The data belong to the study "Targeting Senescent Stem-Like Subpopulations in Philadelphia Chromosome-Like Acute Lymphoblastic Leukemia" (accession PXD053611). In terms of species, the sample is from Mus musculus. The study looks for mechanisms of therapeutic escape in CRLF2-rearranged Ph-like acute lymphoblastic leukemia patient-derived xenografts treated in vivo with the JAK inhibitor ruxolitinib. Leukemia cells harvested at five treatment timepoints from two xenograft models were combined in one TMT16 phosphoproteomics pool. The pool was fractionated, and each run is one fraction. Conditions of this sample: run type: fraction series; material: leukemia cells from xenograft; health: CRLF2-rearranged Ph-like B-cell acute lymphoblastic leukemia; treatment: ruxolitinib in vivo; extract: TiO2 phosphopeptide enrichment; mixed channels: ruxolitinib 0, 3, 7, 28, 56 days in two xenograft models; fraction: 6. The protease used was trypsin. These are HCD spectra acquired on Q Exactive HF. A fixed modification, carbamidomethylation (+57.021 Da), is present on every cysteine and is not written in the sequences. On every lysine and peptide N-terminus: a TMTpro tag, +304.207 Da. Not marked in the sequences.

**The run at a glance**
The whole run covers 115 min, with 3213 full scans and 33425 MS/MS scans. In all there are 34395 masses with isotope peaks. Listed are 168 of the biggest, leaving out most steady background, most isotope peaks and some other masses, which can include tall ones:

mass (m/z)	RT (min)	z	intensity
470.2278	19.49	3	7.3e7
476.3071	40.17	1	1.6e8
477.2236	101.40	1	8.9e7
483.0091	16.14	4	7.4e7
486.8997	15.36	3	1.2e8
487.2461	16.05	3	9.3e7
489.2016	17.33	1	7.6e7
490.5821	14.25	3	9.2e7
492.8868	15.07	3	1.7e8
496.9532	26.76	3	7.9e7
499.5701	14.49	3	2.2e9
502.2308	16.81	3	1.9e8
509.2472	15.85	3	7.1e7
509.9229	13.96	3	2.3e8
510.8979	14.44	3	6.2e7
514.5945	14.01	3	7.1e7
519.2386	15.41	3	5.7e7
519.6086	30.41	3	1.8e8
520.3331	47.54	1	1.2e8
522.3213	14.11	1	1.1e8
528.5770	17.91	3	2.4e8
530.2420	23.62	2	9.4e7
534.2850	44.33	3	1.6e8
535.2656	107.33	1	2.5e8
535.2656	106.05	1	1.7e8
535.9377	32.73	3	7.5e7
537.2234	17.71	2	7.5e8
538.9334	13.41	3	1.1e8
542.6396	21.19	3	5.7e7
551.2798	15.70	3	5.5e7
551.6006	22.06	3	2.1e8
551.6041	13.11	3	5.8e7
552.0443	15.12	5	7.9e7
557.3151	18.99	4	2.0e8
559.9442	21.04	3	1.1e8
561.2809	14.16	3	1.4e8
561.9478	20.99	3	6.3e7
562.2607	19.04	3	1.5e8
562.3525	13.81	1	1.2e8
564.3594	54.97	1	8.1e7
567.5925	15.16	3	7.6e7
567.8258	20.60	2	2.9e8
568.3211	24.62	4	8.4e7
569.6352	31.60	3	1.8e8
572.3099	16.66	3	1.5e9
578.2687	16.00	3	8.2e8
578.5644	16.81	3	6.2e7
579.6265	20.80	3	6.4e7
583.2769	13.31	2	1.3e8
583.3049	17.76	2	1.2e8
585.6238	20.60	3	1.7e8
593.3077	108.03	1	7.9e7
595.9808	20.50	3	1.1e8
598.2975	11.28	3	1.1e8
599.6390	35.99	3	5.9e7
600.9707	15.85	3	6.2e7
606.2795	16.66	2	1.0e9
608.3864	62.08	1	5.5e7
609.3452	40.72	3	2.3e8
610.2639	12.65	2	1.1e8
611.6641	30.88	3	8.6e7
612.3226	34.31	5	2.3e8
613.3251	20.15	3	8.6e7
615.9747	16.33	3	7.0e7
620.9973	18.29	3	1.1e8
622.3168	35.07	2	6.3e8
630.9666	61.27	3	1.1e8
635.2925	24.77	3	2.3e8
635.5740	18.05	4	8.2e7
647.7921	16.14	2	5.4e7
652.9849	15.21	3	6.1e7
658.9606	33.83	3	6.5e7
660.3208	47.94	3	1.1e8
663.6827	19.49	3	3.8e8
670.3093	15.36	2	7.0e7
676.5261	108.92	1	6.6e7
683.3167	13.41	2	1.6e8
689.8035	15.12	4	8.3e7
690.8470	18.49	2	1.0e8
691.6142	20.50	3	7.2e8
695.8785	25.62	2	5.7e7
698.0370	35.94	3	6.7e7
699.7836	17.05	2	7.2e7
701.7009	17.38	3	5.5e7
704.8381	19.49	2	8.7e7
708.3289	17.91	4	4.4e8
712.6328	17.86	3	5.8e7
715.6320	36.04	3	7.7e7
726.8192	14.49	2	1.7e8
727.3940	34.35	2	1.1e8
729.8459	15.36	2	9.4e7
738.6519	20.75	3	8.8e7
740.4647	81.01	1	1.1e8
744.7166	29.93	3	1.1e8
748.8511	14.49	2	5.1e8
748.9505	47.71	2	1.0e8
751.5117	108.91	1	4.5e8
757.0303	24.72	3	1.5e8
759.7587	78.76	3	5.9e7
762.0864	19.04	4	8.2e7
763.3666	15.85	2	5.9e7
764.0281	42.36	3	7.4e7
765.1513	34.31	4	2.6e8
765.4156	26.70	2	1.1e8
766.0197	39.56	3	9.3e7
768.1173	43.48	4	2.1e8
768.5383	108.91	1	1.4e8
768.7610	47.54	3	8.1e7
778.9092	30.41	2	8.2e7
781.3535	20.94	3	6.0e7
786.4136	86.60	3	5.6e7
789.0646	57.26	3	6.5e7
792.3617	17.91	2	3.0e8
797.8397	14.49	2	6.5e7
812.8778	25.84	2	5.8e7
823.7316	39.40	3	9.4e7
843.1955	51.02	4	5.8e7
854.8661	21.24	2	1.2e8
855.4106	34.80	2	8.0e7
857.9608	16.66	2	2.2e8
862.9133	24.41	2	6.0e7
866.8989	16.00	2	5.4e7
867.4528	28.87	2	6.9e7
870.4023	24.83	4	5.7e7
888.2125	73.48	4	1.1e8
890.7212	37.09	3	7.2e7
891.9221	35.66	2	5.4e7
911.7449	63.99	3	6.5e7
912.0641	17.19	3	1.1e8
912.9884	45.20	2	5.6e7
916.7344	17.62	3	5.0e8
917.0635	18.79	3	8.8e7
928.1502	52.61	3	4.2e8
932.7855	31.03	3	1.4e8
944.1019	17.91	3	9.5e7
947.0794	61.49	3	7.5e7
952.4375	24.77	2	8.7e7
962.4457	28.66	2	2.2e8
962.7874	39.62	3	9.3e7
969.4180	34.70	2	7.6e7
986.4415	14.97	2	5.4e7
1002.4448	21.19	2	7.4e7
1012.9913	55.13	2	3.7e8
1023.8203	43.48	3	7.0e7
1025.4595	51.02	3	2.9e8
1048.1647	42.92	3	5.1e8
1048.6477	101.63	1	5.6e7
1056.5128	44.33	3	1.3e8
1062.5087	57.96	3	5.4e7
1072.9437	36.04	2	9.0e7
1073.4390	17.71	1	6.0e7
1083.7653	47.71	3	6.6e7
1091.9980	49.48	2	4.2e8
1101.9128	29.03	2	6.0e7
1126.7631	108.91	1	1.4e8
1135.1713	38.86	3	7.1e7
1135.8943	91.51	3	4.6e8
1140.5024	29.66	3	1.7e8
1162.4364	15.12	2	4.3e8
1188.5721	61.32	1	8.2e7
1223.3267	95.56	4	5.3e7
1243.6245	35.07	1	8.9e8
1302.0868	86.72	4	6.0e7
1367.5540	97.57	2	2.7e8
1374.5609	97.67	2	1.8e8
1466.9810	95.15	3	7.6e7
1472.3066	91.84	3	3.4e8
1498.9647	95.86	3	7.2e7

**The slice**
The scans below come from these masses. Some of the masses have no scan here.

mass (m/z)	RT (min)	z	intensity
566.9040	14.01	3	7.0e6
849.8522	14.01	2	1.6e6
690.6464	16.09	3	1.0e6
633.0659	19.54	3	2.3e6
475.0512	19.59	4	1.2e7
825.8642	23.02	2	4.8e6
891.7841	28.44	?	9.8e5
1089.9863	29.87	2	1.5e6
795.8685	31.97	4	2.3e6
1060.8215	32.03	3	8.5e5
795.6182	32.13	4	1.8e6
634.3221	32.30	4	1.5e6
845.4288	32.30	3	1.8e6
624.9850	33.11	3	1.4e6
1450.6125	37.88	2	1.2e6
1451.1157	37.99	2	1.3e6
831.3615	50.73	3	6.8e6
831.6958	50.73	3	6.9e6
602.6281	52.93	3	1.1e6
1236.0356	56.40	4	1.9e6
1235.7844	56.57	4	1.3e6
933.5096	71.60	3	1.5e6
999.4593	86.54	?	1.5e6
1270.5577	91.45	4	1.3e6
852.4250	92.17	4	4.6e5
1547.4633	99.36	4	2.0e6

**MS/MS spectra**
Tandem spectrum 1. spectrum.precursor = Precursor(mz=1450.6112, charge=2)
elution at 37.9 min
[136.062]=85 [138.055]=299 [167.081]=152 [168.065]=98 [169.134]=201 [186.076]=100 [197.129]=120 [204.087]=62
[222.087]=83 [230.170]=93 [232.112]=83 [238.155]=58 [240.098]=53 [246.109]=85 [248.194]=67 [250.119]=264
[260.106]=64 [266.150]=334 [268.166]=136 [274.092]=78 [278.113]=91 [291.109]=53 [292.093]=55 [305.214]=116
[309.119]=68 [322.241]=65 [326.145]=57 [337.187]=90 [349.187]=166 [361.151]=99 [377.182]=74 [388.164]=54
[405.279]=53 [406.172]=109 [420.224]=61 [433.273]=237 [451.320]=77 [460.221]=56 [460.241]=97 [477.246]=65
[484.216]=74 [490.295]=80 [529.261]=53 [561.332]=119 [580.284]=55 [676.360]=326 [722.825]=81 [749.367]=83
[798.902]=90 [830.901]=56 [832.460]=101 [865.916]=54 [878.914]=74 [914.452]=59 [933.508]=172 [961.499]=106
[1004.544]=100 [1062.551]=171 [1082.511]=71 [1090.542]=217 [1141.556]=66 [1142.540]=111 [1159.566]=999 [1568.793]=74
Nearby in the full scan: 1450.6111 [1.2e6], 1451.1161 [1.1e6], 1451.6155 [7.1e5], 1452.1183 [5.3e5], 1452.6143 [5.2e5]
Annotation: 246.109 y3-H2O, 268.166 internal-PVA, 305.214 whole tag, 388.164 internal-CVQ, 405.279 a1, 433.273 b1, 460.241 y5, 490.295 b2, 529.261 y6-H3PO4, 561.332 b3, 676.360 b4, 830.901 b13-H3PO4^2, 832.460 b5, 933.508 a6, 961.499 b6, 1062.551 a7, 1090.542 b7, 1159.566 b8-H3PO4
Ranked matches:
#1 QGADREES[+79.9663]PM[+15.9949]TGVCVQQS[+79.9663]PVASS, fairly confident, 90%
#2 QGADREES[+79.9663]PM[+15.9949]TGVCVQQSPVAS[+79.9663]S, doubtful, 5%

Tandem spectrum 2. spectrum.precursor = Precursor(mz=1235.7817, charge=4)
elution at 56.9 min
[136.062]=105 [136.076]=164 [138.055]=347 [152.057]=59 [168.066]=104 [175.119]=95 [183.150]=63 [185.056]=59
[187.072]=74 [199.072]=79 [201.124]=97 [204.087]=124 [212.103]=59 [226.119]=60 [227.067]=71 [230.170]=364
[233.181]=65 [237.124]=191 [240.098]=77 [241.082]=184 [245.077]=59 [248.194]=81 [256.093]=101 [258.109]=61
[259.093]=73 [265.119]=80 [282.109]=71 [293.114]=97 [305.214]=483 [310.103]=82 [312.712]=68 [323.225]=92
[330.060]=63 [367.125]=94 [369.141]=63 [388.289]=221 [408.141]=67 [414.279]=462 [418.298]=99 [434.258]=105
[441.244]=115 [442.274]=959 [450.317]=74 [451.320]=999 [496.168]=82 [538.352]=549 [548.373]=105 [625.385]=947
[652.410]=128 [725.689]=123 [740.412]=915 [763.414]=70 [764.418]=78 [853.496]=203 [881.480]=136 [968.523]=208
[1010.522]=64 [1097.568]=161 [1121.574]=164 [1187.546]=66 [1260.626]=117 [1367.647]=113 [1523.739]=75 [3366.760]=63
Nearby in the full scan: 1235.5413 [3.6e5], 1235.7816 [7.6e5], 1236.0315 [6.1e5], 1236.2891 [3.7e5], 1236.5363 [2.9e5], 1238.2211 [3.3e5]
Annotation: 136.076 immonium Y, 187.072 internal-EG, 227.067 internal-DE-H2O, 237.124 internal-TY-CO, 240.098 internal-EQ-H2O, 241.082 internal-EE-H2O, 245.077 internal-DE, 258.109 internal-EQ, 259.093 internal-EE, 265.119 internal-TY, 293.114 internal-YE, 305.214 whole tag, 408.141 internal-YED, 414.279 a1, 441.244 b5^2, 442.274 b1, 451.320 y1, 538.352 y2, 625.385 y3, 652.410 b3, 740.412 y4, 853.496 y5, 881.480 b5, 968.523 y6, 1010.522 b6, 1097.568 y7, 1260.626 y8, 1367.647 b9, 1523.739 b11
Ranked matches:
#1 HPINDENQDGVM[+15.9949]HSDGT[+79.9663]GN[+0.9840]LEEEQESEGETYEDIDSSK, doubtful, 25%
#2 HPINDENQDGVM[+15.9949]HSDGTGNLEEEQES[+79.9663]EGETYEDIDSSK as its M+1 isotope, doubtful, 20%
#3 HPINDENQDGVM[+15.9949]HS[+79.9663]DGTGNLEEEQESEGETYEDIDSSK as its M+1 isotope, doubtful, 20%
#4 HPINDENQDGVM[+15.9949]HSDGT[+79.9663]GNLEEEQESEGETYEDIDSSK as its M+1 isotope, doubtful, 10%

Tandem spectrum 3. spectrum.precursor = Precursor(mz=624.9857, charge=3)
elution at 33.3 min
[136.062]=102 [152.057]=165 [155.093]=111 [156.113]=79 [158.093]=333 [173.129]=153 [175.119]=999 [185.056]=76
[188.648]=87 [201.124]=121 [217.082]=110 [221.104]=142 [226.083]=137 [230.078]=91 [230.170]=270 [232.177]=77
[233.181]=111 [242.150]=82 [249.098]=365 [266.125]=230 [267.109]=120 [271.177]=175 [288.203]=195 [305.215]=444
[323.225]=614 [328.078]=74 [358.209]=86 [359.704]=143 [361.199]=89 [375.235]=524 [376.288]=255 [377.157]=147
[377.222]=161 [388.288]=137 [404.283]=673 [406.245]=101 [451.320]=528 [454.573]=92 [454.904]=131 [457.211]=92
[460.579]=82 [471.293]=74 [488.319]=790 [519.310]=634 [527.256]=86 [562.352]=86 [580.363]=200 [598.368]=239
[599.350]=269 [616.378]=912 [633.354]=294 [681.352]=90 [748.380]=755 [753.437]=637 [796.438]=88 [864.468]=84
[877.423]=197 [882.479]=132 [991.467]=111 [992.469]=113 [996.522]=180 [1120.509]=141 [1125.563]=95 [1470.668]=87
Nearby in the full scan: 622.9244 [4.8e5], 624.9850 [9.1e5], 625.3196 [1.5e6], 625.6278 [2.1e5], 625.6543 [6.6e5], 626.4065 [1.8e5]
Annotation: 158.093 y1-NH3, 173.129 internal-LS-CO, 175.119 y1, 201.124 internal-LS, 230.078 internal-DN, 242.150 internal-QL, 249.098 internal-EH-H2O, 266.125 internal-HQ, 267.109 internal-EH, 271.177 y2-NH3, 288.203 y2, 305.215 whole tag, 358.209 y3-NH3, 375.235 y3, 376.288 a1, 377.222 y6^2, 404.283 b1, 471.293 y4-NH3, 488.319 y4, 519.310 b2, 598.368 y5-H2O, 599.350 y5-NH3, 616.378 y5, 633.354 b3, 748.380 b4, 753.437 y6, 864.468 y7-H2O, 877.423 b5, 882.479 y7, 991.467 b6, 992.469 b6+i, 996.522 y8, 1120.509 b7, 1125.563 y9
Ranked matches:
#1 VDNDENEHQLSLR, confident, 99%

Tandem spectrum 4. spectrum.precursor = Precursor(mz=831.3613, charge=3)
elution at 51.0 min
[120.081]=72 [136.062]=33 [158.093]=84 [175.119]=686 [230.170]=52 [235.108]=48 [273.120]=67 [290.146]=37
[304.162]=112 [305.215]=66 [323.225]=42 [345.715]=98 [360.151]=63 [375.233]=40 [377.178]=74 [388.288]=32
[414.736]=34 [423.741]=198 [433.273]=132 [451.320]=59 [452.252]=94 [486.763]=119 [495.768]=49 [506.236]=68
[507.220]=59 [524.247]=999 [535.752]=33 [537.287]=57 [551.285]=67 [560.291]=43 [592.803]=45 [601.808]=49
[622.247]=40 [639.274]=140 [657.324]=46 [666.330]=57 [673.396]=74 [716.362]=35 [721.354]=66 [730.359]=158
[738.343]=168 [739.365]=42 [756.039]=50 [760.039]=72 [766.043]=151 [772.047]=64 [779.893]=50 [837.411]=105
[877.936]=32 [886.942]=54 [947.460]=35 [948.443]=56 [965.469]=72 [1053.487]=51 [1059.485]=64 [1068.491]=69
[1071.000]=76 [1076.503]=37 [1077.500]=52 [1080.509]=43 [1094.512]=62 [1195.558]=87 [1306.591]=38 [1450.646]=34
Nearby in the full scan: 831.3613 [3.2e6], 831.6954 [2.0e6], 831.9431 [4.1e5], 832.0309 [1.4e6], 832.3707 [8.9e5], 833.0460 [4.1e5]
Annotation: 120.081 immonium F, 158.093 y1-NH3, 175.119 y1, 235.108 internal-FS, 273.120 y2-NH3, 290.146 y2, 305.215 whole tag, 345.715 b3^2, 360.151 y3-NH3, 377.178 y3, 423.741 b5-H3PO4^2, 433.273 b1, 452.252 b6-H3PO4^2, 506.236 y4-H2O, 507.220 y4-NH3, 524.247 y4, 535.752 b7-H3PO4^2, 622.247 y5-NH3, 639.274 y5, 673.396 b3-NH3, 738.343 y6, 837.411 y7, 947.460 y8-H2O, 948.443 y8-NH3, 965.469 y8, 1076.503 y9-H2O, 1094.512 y9, 1195.558 y10, 1306.591 y11-H2O, 1450.646 y13-H3PO4
Ranked matches:
#1 QTRSS[+79.9663]GS[+79.9663]ETEQVVDFSDR, tentative, 50%
#2 QTRS[+79.9663]SGS[+79.9663]ETEQVVDFSDR, doubtful, 20%
#3 QTRSS[+79.9663]GSET[+79.9663]EQVVDFSDR, doubtful, 20%
#4 QTRS[+79.9663]SGSET[+79.9663]EQVVDFSDR, doubtful, 5%

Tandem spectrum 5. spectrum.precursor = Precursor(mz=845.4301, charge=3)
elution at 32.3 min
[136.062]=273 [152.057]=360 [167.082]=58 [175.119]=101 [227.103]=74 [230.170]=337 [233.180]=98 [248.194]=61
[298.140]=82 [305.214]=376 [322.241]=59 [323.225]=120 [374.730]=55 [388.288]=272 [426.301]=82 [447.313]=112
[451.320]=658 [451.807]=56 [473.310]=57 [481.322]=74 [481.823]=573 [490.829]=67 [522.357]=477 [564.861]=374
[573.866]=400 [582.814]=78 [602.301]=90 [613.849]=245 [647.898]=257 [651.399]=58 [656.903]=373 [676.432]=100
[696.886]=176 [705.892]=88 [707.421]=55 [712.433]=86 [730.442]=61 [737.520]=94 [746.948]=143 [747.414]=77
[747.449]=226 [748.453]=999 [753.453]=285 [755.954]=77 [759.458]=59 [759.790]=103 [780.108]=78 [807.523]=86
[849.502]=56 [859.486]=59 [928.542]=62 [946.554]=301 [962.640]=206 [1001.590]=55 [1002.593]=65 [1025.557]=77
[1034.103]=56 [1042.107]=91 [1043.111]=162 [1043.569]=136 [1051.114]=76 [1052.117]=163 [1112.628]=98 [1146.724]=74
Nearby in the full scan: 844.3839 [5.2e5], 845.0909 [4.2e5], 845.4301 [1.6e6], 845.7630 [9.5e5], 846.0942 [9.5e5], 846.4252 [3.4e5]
Annotation: 298.140 internal-PEA, 305.214 whole tag, 374.730 y4^2, 447.313 b2^2, 451.320 y1, 481.823 b3-H3PO4^2, 522.357 y2, 613.849 b5-H3PO4^2, 651.399 y3, 730.442 y4-H2O, 737.520 b1, 748.453 y4, 849.502 y5, 928.542 y6-H2O, 946.554 y6, 962.640 b3-H3PO4, 1112.628 y8-H3PO4
Ranked matches:
#1 KRS[+79.9663]PS[+79.9663]PS[+79.9663]PTPEAK, fairly confident, 90%

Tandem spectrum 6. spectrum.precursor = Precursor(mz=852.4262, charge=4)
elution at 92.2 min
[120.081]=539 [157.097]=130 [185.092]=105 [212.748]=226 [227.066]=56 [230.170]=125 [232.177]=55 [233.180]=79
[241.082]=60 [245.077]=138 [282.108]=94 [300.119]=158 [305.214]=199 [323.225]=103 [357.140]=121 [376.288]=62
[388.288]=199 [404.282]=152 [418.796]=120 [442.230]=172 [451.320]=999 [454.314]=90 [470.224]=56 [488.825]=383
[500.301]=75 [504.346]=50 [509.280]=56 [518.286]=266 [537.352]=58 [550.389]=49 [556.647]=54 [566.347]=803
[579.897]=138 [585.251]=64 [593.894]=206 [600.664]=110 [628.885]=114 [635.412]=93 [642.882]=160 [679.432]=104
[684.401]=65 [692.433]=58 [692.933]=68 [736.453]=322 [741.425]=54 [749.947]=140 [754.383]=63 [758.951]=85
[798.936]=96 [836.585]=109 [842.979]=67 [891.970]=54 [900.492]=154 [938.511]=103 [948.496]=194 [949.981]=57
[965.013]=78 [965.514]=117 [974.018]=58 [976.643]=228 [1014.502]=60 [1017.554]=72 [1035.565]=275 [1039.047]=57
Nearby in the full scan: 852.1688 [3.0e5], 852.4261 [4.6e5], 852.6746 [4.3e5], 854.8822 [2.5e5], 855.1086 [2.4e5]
Annotation: 120.081 immonium F, 157.097 internal-PS-CO, 185.092 internal-PS, 227.066 internal-ED-H2O, 245.077 internal-ED, 282.108 internal-PSD-H2O, 300.119 internal-PSD, 305.214 whole tag, 357.140 internal-PSDG, 376.288 a1, 404.282 b1, 418.796 b2^2, 451.320 y1, 454.314 b3^2, 470.224 internal-PSDGL, 488.825 b4-H3PO4^2, 504.346 internal-KA, 509.280 y7-H2O^2, 518.286 y7^2, 537.352 b5-H3PO4^2, 566.347 y2, 585.251 internal-PSDGLD, 593.894 b6-H3PO4^2, 642.882 b6^2, 679.432 y3, 684.401 b7-H3PO4^2, 736.453 y4, 741.425 b8-H3PO4^2, 754.383 y11-H2O^2, 798.936 b9-H3PO4^2, 836.585 b2, 891.970 b11-H3PO4^2, 938.511 y6, 976.643 b4-H3PO4, 1017.554 y7-H2O, 1035.565 y7
Ranked matches:
#1 VKAS[+79.9663]PIT[+79.9663]NDGEDEFVPSDGLDK as its M+1 isotope, confident, 99%

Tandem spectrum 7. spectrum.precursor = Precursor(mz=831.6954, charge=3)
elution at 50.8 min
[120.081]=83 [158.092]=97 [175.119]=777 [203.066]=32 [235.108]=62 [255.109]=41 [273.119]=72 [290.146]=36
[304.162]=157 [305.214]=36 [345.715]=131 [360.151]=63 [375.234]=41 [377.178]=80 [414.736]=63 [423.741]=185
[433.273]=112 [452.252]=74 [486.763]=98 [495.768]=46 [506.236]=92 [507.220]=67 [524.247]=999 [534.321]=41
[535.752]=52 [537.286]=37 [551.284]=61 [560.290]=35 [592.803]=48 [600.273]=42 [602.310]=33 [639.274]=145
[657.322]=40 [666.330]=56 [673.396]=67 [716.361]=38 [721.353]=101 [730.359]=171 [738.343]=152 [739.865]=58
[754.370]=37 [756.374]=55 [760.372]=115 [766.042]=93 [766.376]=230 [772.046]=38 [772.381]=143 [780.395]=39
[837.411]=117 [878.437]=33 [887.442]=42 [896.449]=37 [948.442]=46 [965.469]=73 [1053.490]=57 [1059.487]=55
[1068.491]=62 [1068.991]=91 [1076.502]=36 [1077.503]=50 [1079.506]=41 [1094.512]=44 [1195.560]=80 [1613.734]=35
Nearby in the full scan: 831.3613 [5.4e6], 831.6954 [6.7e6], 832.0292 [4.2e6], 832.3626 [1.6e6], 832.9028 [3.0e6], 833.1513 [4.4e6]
Annotation: 120.081 immonium F, 158.092 y1-NH3, 175.119 y1, 203.066 internal-SD, 235.108 internal-FS, 273.119 y2-NH3, 290.146 y2, 305.214 whole tag, 345.715 b3^2, 360.151 y3-NH3, 377.178 y3, 423.741 b5-H3PO4^2, 433.273 b1, 452.252 b6-H3PO4^2, 506.236 y4-H2O, 507.220 y4-NH3, 524.247 y4, 534.321 b2, 535.752 b7-H3PO4^2, 600.273 b8-H3PO4^2, 639.274 y5, 673.396 b3-NH3, 738.343 y6, 837.411 y7, 948.442 y8-NH3, 965.469 y8, 1076.502 y9-H2O, 1077.503 y9-H2O+i, 1094.512 y9, 1195.560 y10
Ranked matches:
#1 QTRSS[+79.9663]GS[+79.9663]ETEQVVDFSDR as its M+1 isotope, leaning, 65%
#2 QTRS[+79.9663]SGS[+79.9663]ETEQVVDFSDR as its M+1 isotope, doubtful, 30%

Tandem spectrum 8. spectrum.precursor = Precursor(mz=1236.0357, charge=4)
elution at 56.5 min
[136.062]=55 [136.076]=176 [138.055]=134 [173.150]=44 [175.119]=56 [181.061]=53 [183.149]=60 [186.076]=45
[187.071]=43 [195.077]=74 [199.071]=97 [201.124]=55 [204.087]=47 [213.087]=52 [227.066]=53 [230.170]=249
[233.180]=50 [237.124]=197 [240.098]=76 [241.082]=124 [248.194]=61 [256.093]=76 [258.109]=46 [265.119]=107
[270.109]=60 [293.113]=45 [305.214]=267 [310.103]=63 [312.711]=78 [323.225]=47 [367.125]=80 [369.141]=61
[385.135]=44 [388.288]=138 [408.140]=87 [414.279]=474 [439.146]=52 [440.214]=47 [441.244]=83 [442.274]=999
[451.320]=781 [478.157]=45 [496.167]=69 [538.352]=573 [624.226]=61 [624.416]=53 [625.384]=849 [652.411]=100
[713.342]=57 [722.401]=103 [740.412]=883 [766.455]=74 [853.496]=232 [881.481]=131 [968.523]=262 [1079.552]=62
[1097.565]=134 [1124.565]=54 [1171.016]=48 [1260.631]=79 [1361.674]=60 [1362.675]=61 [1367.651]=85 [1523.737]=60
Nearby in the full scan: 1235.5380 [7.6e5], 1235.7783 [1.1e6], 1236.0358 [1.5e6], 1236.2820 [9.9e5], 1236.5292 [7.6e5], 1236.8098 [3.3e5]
Annotation: 136.076 immonium Y, 187.071 internal-EG, 237.124 internal-TY-CO, 240.098 internal-EQ-H2O, 258.109 internal-EQ, 265.119 internal-TY, 293.113 internal-YE, 305.214 whole tag, 408.140 internal-YED, 414.279 a1, 440.214 internal-PIND, 441.244 b5^2, 442.274 b1, 451.320 y1, 538.352 y2, 624.416 a3, 625.384 y3, 652.411 b3, 722.401 y4-H2O, 740.412 y4, 766.455 b4, 853.496 y5, 881.481 b5, 968.523 y6, 1079.552 y7-H2O, 1097.565 y7, 1124.565 b7, 1260.631 y8, 1361.674 y9, 1362.675 y9+i, 1367.651 b9, 1523.737 b11
Ranked matches:
#1 HPINDENQDGVM[+15.9949]HSDGTGNLEEEQES[+79.9663]EGETYEDIDSSK as its M+2 isotope, doubtful, 30%
#2 HPINDENQDGVM[+15.9949]HS[+79.9663]DGTGNLEEEQESEGETYEDIDSSK as its M+2 isotope, doubtful, 30%
#3 HPINDENQDGVM[+15.9949]HSDGT[+79.9663]GNLEEEQESEGETYEDIDSSK as its M+2 isotope, doubtful, 20%
#4 HPINDENQDGVM[+15.9949]HS[+79.9663]DGTGN[+0.9840]LEEEQESEGETYEDIDSSK as its M+1 isotope, doubtful, 5%

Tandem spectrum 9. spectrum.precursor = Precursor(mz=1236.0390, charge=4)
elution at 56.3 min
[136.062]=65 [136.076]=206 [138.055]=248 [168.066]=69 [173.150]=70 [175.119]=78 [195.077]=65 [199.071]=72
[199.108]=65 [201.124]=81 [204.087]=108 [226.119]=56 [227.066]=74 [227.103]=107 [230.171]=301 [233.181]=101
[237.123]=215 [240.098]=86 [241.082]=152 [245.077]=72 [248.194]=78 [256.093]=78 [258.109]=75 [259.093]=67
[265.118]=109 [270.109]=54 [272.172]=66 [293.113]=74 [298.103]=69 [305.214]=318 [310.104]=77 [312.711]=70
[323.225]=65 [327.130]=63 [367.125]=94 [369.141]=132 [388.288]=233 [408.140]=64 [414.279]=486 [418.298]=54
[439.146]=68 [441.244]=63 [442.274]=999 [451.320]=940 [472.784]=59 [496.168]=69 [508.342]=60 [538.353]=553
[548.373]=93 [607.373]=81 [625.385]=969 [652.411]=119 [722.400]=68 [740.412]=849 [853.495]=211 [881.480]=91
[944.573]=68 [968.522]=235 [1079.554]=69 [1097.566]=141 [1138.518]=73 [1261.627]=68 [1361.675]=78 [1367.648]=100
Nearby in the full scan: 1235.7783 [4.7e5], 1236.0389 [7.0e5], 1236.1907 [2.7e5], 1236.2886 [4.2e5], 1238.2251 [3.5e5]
Annotation: 136.076 immonium Y, 227.066 internal-DE-H2O, 237.123 internal-TY-CO, 240.098 internal-EQ-H2O, 241.082 internal-EE-H2O, 245.077 internal-DE, 258.109 internal-EQ, 259.093 internal-EE, 265.118 internal-TY, 293.113 internal-YE, 305.214 whole tag, 408.140 internal-YED, 414.279 a1, 441.244 b5^2, 442.274 b1, 451.320 y1, 538.353 y2, 607.373 y3-H2O, 625.385 y3, 652.411 b3, 722.400 y4-H2O, 740.412 y4, 853.495 y5, 881.480 b5, 968.522 y6, 1079.554 y7-H2O, 1097.566 y7, 1361.675 y9, 1367.648 b9
Ranked matches:
#1 HPINDENQDGVM[+15.9949]HSDGTGNLEEEQES[+79.9663]EGETYEDIDSSK as its M+2 isotope, doubtful, 35%
#2 HPINDENQDGVM[+15.9949]HS[+79.9663]DGTGNLEEEQESEGETYEDIDSSK as its M+2 isotope, doubtful, 30%
#3 HPINDENQDGVM[+15.9949]HSDGT[+79.9663]GNLEEEQESEGETYEDIDSSK as its M+2 isotope, doubtful, 20%

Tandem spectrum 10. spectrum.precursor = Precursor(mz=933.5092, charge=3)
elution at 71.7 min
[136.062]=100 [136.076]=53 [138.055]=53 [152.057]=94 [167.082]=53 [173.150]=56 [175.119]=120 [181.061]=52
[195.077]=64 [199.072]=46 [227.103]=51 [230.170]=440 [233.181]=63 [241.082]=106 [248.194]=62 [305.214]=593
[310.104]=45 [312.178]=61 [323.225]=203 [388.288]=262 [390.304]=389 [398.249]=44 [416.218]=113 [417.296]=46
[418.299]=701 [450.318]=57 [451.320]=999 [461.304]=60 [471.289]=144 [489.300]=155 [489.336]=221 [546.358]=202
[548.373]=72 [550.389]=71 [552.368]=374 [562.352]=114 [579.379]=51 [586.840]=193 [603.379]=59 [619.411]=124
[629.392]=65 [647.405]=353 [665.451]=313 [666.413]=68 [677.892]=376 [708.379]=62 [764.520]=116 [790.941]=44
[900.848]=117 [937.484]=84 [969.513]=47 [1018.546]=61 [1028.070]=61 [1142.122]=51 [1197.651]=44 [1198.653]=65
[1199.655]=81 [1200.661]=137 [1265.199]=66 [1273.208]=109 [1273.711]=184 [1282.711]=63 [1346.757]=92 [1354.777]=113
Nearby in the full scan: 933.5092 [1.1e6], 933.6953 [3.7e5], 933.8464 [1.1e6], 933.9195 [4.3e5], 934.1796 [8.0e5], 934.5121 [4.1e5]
Annotation: 227.103 internal-PE, 305.214 whole tag, 390.304 a1, 418.299 b1, 451.320 y1, 489.336 b2, 546.358 b3, 552.368 y2, 586.840 b10^2, 619.411 a4, 629.392 b4-H2O, 647.405 b4, 665.451 y3, 677.892 b12-H3PO4^2, 764.520 y4, 790.941 b14-H3PO4^2, 900.848 p-H3PO4^3, 1018.546 b18-H3PO4^2, 1142.122 y20-H3PO4^2, 1346.757 y9, 1354.777 b12-H3PO4
Ranked matches:
#1 IAGTPGTGGRLS[+79.9663]PENNQVLTK, confident, 98%

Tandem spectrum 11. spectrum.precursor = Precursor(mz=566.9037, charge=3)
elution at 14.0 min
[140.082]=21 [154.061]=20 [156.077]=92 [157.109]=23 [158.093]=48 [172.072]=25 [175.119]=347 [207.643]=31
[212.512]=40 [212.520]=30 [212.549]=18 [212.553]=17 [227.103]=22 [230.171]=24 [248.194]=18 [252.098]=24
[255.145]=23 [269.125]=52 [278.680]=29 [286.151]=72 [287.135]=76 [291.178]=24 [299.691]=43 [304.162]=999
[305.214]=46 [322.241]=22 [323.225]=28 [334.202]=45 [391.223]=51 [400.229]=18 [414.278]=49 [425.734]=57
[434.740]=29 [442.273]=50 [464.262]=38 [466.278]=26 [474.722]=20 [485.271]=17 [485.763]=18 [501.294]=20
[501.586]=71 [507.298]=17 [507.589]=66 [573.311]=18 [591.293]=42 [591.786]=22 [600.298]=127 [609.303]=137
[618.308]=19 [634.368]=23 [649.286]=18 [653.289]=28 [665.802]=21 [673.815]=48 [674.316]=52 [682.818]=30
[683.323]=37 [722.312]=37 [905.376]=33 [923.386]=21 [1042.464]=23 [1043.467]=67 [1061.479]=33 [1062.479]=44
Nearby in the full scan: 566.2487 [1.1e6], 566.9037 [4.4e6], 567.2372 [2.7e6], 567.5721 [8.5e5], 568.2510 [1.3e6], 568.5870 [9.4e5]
Annotation: 157.109 y1-H2O, 158.093 y1-NH3, 175.119 y1, 286.151 y2-H2O, 287.135 y2-NH3, 291.178 b2-NH3^2, 299.691 b2^2, 304.162 y2, 305.214 whole tag, 334.202 b3-H3PO4^2, 391.223 b4-H3PO4^2, 414.278 a1, 442.273 b1, 474.722 b5-H3PO4^2, 649.286 b8-H3PO4^2, 653.289 y5, 722.312 y6-H3PO4
Ranked matches:
#1 HRS[+79.9663]NS[+79.9663]FSDER, confident, 98%

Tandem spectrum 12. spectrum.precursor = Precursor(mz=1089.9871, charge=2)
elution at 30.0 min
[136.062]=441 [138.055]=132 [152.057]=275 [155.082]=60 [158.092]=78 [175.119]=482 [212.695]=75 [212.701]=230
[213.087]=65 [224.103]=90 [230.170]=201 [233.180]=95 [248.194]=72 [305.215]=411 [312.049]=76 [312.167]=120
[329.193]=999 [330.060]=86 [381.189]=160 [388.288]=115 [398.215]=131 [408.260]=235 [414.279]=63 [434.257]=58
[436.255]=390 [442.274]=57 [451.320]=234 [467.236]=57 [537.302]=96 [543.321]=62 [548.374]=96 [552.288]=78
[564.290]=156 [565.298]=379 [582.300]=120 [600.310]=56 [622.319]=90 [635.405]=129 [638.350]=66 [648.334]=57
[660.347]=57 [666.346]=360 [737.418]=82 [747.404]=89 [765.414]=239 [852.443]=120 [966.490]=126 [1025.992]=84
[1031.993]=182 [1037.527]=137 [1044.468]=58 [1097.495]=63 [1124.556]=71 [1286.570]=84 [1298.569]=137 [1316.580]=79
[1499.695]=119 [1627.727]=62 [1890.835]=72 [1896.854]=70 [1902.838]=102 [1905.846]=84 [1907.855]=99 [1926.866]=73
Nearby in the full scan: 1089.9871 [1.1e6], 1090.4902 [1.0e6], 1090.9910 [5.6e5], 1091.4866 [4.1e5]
Annotation: 155.082 internal-PG, 158.092 y1-NH3, 175.119 y1, 305.215 whole tag, 312.167 y3-NH3, 329.193 y3, 398.215 y4-H3PO4, 408.260 a1, 436.255 b1, 537.302 a2, 565.298 b2, 582.300 y6-H3PO4, 638.350 a3, 648.334 b3-H2O, 666.346 b3, 737.418 a4, 747.404 b4-H2O, 765.414 b4, 852.443 b5, 966.490 b6, 1037.527 b7, 1044.468 y11-H3PO4, 1124.556 b8, 1316.580 y14-H3PO4, 1499.695 b12
Ranked matches:
#1 METVSNASSSSNPSS[+79.9663]PGR, fairly confident, 90%

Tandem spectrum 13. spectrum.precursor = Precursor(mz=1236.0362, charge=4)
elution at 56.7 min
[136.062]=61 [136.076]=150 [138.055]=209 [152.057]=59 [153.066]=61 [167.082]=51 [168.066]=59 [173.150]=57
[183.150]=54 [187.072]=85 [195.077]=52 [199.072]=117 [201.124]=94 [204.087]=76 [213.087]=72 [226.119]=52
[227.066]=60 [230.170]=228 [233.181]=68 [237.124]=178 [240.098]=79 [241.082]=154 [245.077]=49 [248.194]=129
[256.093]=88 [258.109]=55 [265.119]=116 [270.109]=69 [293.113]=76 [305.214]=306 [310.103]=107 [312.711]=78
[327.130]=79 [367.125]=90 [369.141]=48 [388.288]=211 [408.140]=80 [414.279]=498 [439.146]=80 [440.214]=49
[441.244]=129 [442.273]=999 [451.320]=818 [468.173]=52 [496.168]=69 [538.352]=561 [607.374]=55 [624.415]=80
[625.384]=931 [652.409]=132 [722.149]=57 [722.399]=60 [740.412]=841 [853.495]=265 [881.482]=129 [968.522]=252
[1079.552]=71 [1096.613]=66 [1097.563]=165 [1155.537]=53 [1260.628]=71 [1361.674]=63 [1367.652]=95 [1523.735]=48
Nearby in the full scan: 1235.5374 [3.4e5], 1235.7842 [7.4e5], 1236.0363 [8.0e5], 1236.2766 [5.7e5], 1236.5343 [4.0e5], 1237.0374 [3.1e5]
Annotation: 136.076 immonium Y, 187.072 internal-EG, 227.066 internal-DE-H2O, 237.124 internal-TY-CO, 240.098 internal-EQ-H2O, 245.077 internal-DE, 258.109 internal-EQ, 265.119 internal-TY, 293.113 internal-YE, 305.214 whole tag, 408.140 internal-YED, 414.279 a1, 440.214 internal-PIND, 441.244 b5^2, 442.273 b1, 451.320 y1, 538.352 y2, 607.374 y3-H2O, 624.415 a3, 625.384 y3, 652.409 b3, 722.399 y4-H2O, 740.412 y4, 853.495 y5, 881.482 b5, 968.522 y6, 1079.552 y7-H2O, 1097.563 y7, 1260.628 y8, 1361.674 y9, 1367.652 b9, 1523.735 b11
Ranked matches:
#1 HPINDENQDGVM[+15.9949]HSDGTGNLEEEQES[+79.9663]EGETYEDIDSSK as its M+2 isotope, doubtful, 35%
#2 HPINDENQDGVM[+15.9949]HS[+79.9663]DGTGNLEEEQESEGETYEDIDSSK as its M+2 isotope, doubtful, 30%
#3 HPINDENQDGVM[+15.9949]HSDGT[+79.9663]GNLEEEQESEGETYEDIDSSK as its M+2 isotope, doubtful, 20%

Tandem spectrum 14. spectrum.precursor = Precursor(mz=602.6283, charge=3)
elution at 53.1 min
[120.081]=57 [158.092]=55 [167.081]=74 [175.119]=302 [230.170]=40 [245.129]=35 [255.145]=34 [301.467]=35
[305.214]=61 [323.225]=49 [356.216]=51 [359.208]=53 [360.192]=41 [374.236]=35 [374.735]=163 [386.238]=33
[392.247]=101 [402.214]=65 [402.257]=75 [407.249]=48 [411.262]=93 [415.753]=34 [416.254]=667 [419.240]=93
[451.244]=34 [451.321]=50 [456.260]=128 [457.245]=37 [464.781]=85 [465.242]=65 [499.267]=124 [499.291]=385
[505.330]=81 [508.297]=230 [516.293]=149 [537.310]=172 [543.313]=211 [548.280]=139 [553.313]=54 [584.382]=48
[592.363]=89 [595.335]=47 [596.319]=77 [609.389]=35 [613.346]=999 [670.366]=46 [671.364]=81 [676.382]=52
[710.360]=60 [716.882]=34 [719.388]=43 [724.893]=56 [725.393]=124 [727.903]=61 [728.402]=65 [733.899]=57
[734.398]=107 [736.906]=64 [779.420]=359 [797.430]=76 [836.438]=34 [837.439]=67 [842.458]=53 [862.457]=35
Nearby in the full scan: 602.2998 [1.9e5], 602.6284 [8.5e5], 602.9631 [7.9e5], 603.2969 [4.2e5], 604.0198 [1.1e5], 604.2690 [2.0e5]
Annotation: 120.081 immonium F, 158.092 y1-NH3, 175.119 y1, 245.129 internal-PF, 305.214 whole tag, 374.735 b4^2, 392.247 b1, 402.214 y3-NH3, 416.254 b5-H3PO4^2, 419.240 y3, 464.781 b6-H3PO4^2, 465.242 b5^2, 499.267 y4-NH3, 505.330 b2, 516.293 y4, 548.280 b7-H3PO4^2, 592.363 b3, 596.319 y5-NH3, 613.346 y5, 779.420 y7-H3PO4
Ranked matches:
#1 SLSRT[+79.9663]PS[+79.9663]PPPFR, confident, 99%

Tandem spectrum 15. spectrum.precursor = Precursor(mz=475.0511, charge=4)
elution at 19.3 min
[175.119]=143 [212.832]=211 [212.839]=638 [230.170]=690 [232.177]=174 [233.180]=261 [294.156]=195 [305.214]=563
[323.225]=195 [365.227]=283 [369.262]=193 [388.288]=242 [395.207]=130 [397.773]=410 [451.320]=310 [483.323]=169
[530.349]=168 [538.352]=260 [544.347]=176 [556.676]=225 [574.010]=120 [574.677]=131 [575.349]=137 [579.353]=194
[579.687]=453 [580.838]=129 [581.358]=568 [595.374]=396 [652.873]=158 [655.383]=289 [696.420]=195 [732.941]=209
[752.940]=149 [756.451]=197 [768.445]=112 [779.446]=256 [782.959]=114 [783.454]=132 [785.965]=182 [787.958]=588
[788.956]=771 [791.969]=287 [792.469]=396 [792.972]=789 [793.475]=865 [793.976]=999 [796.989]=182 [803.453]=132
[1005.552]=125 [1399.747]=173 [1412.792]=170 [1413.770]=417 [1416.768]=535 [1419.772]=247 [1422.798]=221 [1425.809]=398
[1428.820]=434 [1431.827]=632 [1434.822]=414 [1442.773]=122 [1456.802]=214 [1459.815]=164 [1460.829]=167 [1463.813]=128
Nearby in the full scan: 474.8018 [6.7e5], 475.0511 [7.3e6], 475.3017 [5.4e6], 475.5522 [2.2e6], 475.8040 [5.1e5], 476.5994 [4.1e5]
Annotation: 305.214 whole tag, 369.262 b1^2, 397.773 b2^2, 451.320 y1, 538.352 y2, 544.347 b5-NH3^2, 580.838 y9^2, 595.374 y3, 696.420 y4, 793.475 y5
Ranked matches:
#1 KGPGRPTGSK, confident, 99%

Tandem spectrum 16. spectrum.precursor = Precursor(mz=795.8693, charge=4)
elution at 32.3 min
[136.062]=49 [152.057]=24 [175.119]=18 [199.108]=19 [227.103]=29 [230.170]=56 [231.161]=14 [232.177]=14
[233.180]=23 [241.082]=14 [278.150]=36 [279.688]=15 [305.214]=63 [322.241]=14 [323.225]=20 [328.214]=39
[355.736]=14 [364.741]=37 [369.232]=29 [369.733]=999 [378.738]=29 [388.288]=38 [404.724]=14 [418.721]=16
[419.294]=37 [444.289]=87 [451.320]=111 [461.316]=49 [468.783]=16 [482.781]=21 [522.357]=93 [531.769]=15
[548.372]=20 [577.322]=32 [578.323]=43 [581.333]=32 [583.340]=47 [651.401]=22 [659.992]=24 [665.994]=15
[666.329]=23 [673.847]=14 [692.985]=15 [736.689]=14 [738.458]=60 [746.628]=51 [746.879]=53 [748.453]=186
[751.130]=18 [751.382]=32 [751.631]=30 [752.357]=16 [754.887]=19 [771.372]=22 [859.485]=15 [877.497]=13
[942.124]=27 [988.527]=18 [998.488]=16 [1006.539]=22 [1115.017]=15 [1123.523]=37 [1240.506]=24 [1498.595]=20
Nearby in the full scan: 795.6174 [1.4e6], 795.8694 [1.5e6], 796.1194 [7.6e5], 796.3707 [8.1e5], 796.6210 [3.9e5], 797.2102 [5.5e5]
Annotation: 199.108 internal-PE-CO, 227.103 internal-PE, 231.161 b1^2, 279.688 b2^2, 305.214 whole tag, 328.214 b3^2, 369.733 b4-H3PO4^2, 418.721 b4^2, 451.320 y1, 461.316 b1, 482.781 b6-H3PO4^2, 522.357 y2, 531.769 b6^2, 651.401 y3, 673.847 y9-H3PO4^2, 738.458 b4-H3PO4, 748.453 y4, 754.887 b11-H3PO4^2, 859.485 y5-H2O, 877.497 y5, 988.527 y6-H2O, 1006.539 y6, 1123.523 y17-H3PO4^2
Ranked matches:
#1 RPPT[+79.9663]PEAQSEEERS[+79.9663]DEEPEAK as its M+1 isotope, fairly confident, 95%

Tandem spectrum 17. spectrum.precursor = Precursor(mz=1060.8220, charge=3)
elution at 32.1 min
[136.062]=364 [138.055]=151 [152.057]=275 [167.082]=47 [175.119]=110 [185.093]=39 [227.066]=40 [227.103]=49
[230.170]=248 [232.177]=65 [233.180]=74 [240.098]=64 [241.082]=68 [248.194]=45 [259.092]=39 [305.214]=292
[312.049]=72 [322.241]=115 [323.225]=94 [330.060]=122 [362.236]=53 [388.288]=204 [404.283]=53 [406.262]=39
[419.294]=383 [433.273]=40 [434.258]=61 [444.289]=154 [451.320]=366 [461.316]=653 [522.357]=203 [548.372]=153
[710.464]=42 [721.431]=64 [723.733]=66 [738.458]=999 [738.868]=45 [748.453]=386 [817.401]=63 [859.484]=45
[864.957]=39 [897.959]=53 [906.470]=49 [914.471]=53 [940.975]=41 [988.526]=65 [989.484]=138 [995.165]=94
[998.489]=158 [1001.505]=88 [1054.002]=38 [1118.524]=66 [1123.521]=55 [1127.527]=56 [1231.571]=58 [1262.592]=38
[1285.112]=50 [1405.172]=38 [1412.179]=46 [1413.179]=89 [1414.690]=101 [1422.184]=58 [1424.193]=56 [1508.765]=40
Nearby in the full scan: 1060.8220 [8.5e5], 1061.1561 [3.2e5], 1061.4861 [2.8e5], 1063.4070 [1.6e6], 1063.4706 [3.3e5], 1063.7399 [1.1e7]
Annotation: 305.214 whole tag, 451.320 y1, 461.316 b1, 522.357 y2, 738.458 b4-H3PO4, 748.453 y4, 859.484 y5-H2O, 988.526 y6-H2O, 1123.521 y17-H3PO4^2, 1508.765 b11-H3PO4
Ranked matches:
#1 RPPT[+79.9663]PEAQSEEERS[+79.9663]DEEPEAK as its M+1 isotope, leaning, 75%
#2 RPPT[+79.9663]PEAQS[+79.9663]EEERSDEEPEAK as its M+1 isotope, doubtful, 15%

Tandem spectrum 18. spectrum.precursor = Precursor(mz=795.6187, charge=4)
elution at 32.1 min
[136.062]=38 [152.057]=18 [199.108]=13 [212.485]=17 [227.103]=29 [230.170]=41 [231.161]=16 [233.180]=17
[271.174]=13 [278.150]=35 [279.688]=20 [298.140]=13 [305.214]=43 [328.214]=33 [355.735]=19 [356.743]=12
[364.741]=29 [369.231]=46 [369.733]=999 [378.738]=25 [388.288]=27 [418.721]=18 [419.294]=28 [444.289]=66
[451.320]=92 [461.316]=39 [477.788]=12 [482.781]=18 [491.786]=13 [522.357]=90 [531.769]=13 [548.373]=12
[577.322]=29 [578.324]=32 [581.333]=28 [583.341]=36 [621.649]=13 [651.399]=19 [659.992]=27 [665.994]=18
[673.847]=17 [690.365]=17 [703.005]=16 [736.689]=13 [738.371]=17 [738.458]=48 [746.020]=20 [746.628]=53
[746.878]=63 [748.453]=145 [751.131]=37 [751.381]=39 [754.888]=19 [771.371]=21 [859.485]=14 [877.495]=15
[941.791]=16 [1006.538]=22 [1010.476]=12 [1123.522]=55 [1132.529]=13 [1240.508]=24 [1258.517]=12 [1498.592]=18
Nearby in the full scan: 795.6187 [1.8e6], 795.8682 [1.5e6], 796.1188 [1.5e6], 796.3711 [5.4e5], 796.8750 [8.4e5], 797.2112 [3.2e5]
Annotation: 199.108 internal-PE-CO, 227.103 internal-PE, 231.161 b1^2, 271.174 b2-NH3^2, 279.688 b2^2, 298.140 internal-PEA, 305.214 whole tag, 328.214 b3^2, 369.733 b4-H3PO4^2, 418.721 b4^2, 451.320 y1, 461.316 b1, 482.781 b6-H3PO4^2, 522.357 y2, 531.769 b6^2, 651.399 y3, 673.847 y9-H3PO4^2, 690.365 b10-H3PO4^2, 738.371 y10-H3PO4^2, 738.458 b4-H3PO4, 748.453 y4, 754.888 b11-H3PO4^2, 859.485 y5-H2O, 877.495 y5, 1006.538 y6, 1010.476 y15-H3PO4^2, 1123.522 y17-H3PO4^2
Ranked matches:
#1 RPPT[+79.9663]PEAQSEEERS[+79.9663]DEEPEAK, confident, 99%

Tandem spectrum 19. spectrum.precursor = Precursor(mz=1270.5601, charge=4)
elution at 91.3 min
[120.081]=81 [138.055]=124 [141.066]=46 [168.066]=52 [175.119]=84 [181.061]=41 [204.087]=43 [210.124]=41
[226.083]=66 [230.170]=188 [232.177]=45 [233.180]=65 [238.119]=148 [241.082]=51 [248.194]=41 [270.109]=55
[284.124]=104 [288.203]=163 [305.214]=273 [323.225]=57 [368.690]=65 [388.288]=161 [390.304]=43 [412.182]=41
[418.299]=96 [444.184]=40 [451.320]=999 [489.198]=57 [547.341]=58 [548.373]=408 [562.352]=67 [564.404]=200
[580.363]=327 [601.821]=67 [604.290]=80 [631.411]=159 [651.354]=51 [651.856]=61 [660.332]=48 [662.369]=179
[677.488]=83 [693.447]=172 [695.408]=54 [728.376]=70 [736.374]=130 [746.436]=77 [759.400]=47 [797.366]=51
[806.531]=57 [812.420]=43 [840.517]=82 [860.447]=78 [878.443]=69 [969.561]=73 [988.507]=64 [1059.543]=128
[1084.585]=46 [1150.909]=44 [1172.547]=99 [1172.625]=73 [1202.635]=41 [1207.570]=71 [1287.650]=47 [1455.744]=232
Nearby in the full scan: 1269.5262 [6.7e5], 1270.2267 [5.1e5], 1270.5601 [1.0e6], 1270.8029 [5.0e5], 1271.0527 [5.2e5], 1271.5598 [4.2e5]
Annotation: 120.081 immonium F, 305.214 whole tag, 368.690 b3^2, 451.320 y1, 489.198 internal-PFED, 562.352 y2-H2O, 580.363 y2, 604.290 b7^2, 693.447 y3, 736.374 b3, 840.517 y4, 969.561 y5, 1084.585 y6, 1207.570 b7
Ranked matches:
#1 RCDVQEDSEGSETDDNKDS[+79.9663]T[+79.9663]PFEDNEVQDEFLEK, doubtful, 15%
#2 RCDVQEDSEGS[+79.9663]ETDDNKDST[+79.9663]PFEDNEVQDEFLEK, doubtful, 10%
#3 RCDVQEDS[+79.9663]EGSETDDNKDST[+79.9663]PFEDNEVQDEFLEK, doubtful, 5%
#4 RCDVQEDSEGSET[+79.9663]DDNKDST[+79.9663]PFEDNEVQDEFLEK, doubtful, 5%

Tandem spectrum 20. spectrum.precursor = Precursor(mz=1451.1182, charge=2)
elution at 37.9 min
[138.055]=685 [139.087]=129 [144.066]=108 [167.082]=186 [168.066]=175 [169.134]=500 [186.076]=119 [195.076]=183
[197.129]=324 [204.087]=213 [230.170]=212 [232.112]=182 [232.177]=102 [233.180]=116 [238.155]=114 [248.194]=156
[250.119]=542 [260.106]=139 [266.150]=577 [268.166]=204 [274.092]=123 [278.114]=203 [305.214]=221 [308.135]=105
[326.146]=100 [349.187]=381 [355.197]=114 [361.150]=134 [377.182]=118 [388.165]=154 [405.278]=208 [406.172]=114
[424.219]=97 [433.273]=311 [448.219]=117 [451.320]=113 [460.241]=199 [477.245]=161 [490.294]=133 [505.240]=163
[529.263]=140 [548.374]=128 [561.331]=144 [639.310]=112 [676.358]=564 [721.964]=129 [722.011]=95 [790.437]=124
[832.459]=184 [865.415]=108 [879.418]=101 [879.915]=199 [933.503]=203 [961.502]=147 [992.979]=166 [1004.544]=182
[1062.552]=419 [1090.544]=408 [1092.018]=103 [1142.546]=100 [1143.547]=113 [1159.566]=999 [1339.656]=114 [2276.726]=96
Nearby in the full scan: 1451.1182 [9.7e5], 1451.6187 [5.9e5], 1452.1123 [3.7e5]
Annotation: 268.166 internal-PVA, 305.214 whole tag, 355.197 internal-PVAS, 388.165 internal-CVQ, 405.278 a1, 433.273 b1, 460.241 y5, 490.294 b2, 529.263 y6-H3PO4, 561.331 b3, 676.358 b4, 832.459 b5, 933.503 a6, 961.502 b6, 1062.552 a7, 1090.544 b7, 1143.547 y11-H3PO4, 1159.566 b8-H3PO4
Ranked matches:
#1 QGADREES[+79.9663]PM[+15.9949]TGVCVQQS[+79.9663]PVASS as its M+1 isotope, fairly confident, 90%

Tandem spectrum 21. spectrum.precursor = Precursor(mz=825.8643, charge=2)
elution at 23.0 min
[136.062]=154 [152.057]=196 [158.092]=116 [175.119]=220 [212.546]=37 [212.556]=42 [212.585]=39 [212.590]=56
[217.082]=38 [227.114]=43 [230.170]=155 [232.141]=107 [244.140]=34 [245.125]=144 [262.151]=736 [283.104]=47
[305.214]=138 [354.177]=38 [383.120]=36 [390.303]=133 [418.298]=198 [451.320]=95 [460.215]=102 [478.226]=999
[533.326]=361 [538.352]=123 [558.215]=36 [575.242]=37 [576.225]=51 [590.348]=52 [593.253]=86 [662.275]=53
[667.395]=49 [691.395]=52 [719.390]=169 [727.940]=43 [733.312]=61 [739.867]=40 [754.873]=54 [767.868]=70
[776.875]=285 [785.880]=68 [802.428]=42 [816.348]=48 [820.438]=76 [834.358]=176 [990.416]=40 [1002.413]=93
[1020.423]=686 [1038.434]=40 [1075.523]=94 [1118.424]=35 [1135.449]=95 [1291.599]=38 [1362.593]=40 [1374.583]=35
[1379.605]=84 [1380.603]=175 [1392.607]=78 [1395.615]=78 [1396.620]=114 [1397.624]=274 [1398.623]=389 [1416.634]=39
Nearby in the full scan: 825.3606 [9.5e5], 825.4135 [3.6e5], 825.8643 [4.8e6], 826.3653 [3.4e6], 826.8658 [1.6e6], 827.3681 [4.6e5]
Annotation: 158.092 y1-NH3, 175.119 y1, 217.082 internal-SE, 244.140 y2-H2O, 245.125 y2-NH3, 262.151 y2, 305.214 whole tag, 390.303 a1, 418.298 b1, 460.215 y4-H2O, 478.226 y4, 533.326 b2, 575.242 y5-H2O, 576.225 y5-NH3, 590.348 b3, 593.253 y5, 662.275 y6-H3PO4, 691.395 a4, 719.390 b4, 733.312 y7-H3PO4, 776.875 p-H3PO4^2, 802.428 b5-H2O, 820.438 b5, 834.358 y8-H3PO4, 1020.423 y10-H3PO4, 1075.523 b8-H3PO4, 1135.449 y11-H3PO4, 1291.599 b10-H3PO4
Ranked matches:
#1 LDGETAS[+79.9663]DSESR, confident, 99%

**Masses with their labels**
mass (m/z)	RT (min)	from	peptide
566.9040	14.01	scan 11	HRS[+79.9663]NS[+79.9663]FSDER
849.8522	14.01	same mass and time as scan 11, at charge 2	HRS[+79.9663]NS[+79.9663]FSDER
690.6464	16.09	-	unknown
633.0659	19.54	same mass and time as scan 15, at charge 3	KGPGRPTGSK
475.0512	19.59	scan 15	KGPGRPTGSK
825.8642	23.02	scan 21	LDGETAS[+79.9663]DSESR
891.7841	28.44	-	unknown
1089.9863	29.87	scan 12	METVSNASSSSNPSS[+79.9663]PGR
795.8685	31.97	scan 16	RPPT[+79.9663]PEAQSEEERS[+79.9663]DEEPEAK as its M+1 isotope
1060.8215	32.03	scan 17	RPPT[+79.9663]PEAQSEEERS[+79.9663]DEEPEAK as its M+1 isotope (site uncertain)
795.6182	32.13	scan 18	RPPT[+79.9663]PEAQSEEERS[+79.9663]DEEPEAK
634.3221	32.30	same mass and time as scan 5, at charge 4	KRS[+79.9663]PS[+79.9663]PS[+79.9663]PTPEAK
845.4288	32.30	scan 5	KRS[+79.9663]PS[+79.9663]PS[+79.9663]PTPEAK
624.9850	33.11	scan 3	VDNDENEHQLSLR
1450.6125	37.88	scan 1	QGADREES[+79.9663]PM[+15.9949]TGVCVQQS[+79.9663]PVASS (site uncertain)
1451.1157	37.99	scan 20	QGADREES[+79.9663]PM[+15.9949]TGVCVQQS[+79.9663]PVASS as its M+1 isotope
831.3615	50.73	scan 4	QTRSS[+79.9663]GS[+79.9663]ETEQVVDFSDR (site uncertain)
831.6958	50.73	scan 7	QTRSS[+79.9663]GS[+79.9663]ETEQVVDFSDR as its M+1 isotope (site uncertain)
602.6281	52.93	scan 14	SLSRT[+79.9663]PS[+79.9663]PPPFR
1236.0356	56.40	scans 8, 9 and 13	HPINDENQDGVM[+15.9949]HSDGTGNLEEEQES[+79.9663]EGETYEDIDSSK as its M+2 isotope (site uncertain)
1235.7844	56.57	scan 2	HPINDENQDGVM[+15.9949]HSDGT[+79.9663]GN[+0.9840]LEEEQESEGETYEDIDSSK (only a guess)
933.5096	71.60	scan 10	IAGTPGTGGRLS[+79.9663]PENNQVLTK
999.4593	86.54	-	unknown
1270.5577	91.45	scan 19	RCDVQEDSEGSETDDNKDS[+79.9663]T[+79.9663]PFEDNEVQDEFLEK (only a guess)
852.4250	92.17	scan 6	VKAS[+79.9663]PIT[+79.9663]NDGEDEFVPSDGLDK as its M+1 isotope
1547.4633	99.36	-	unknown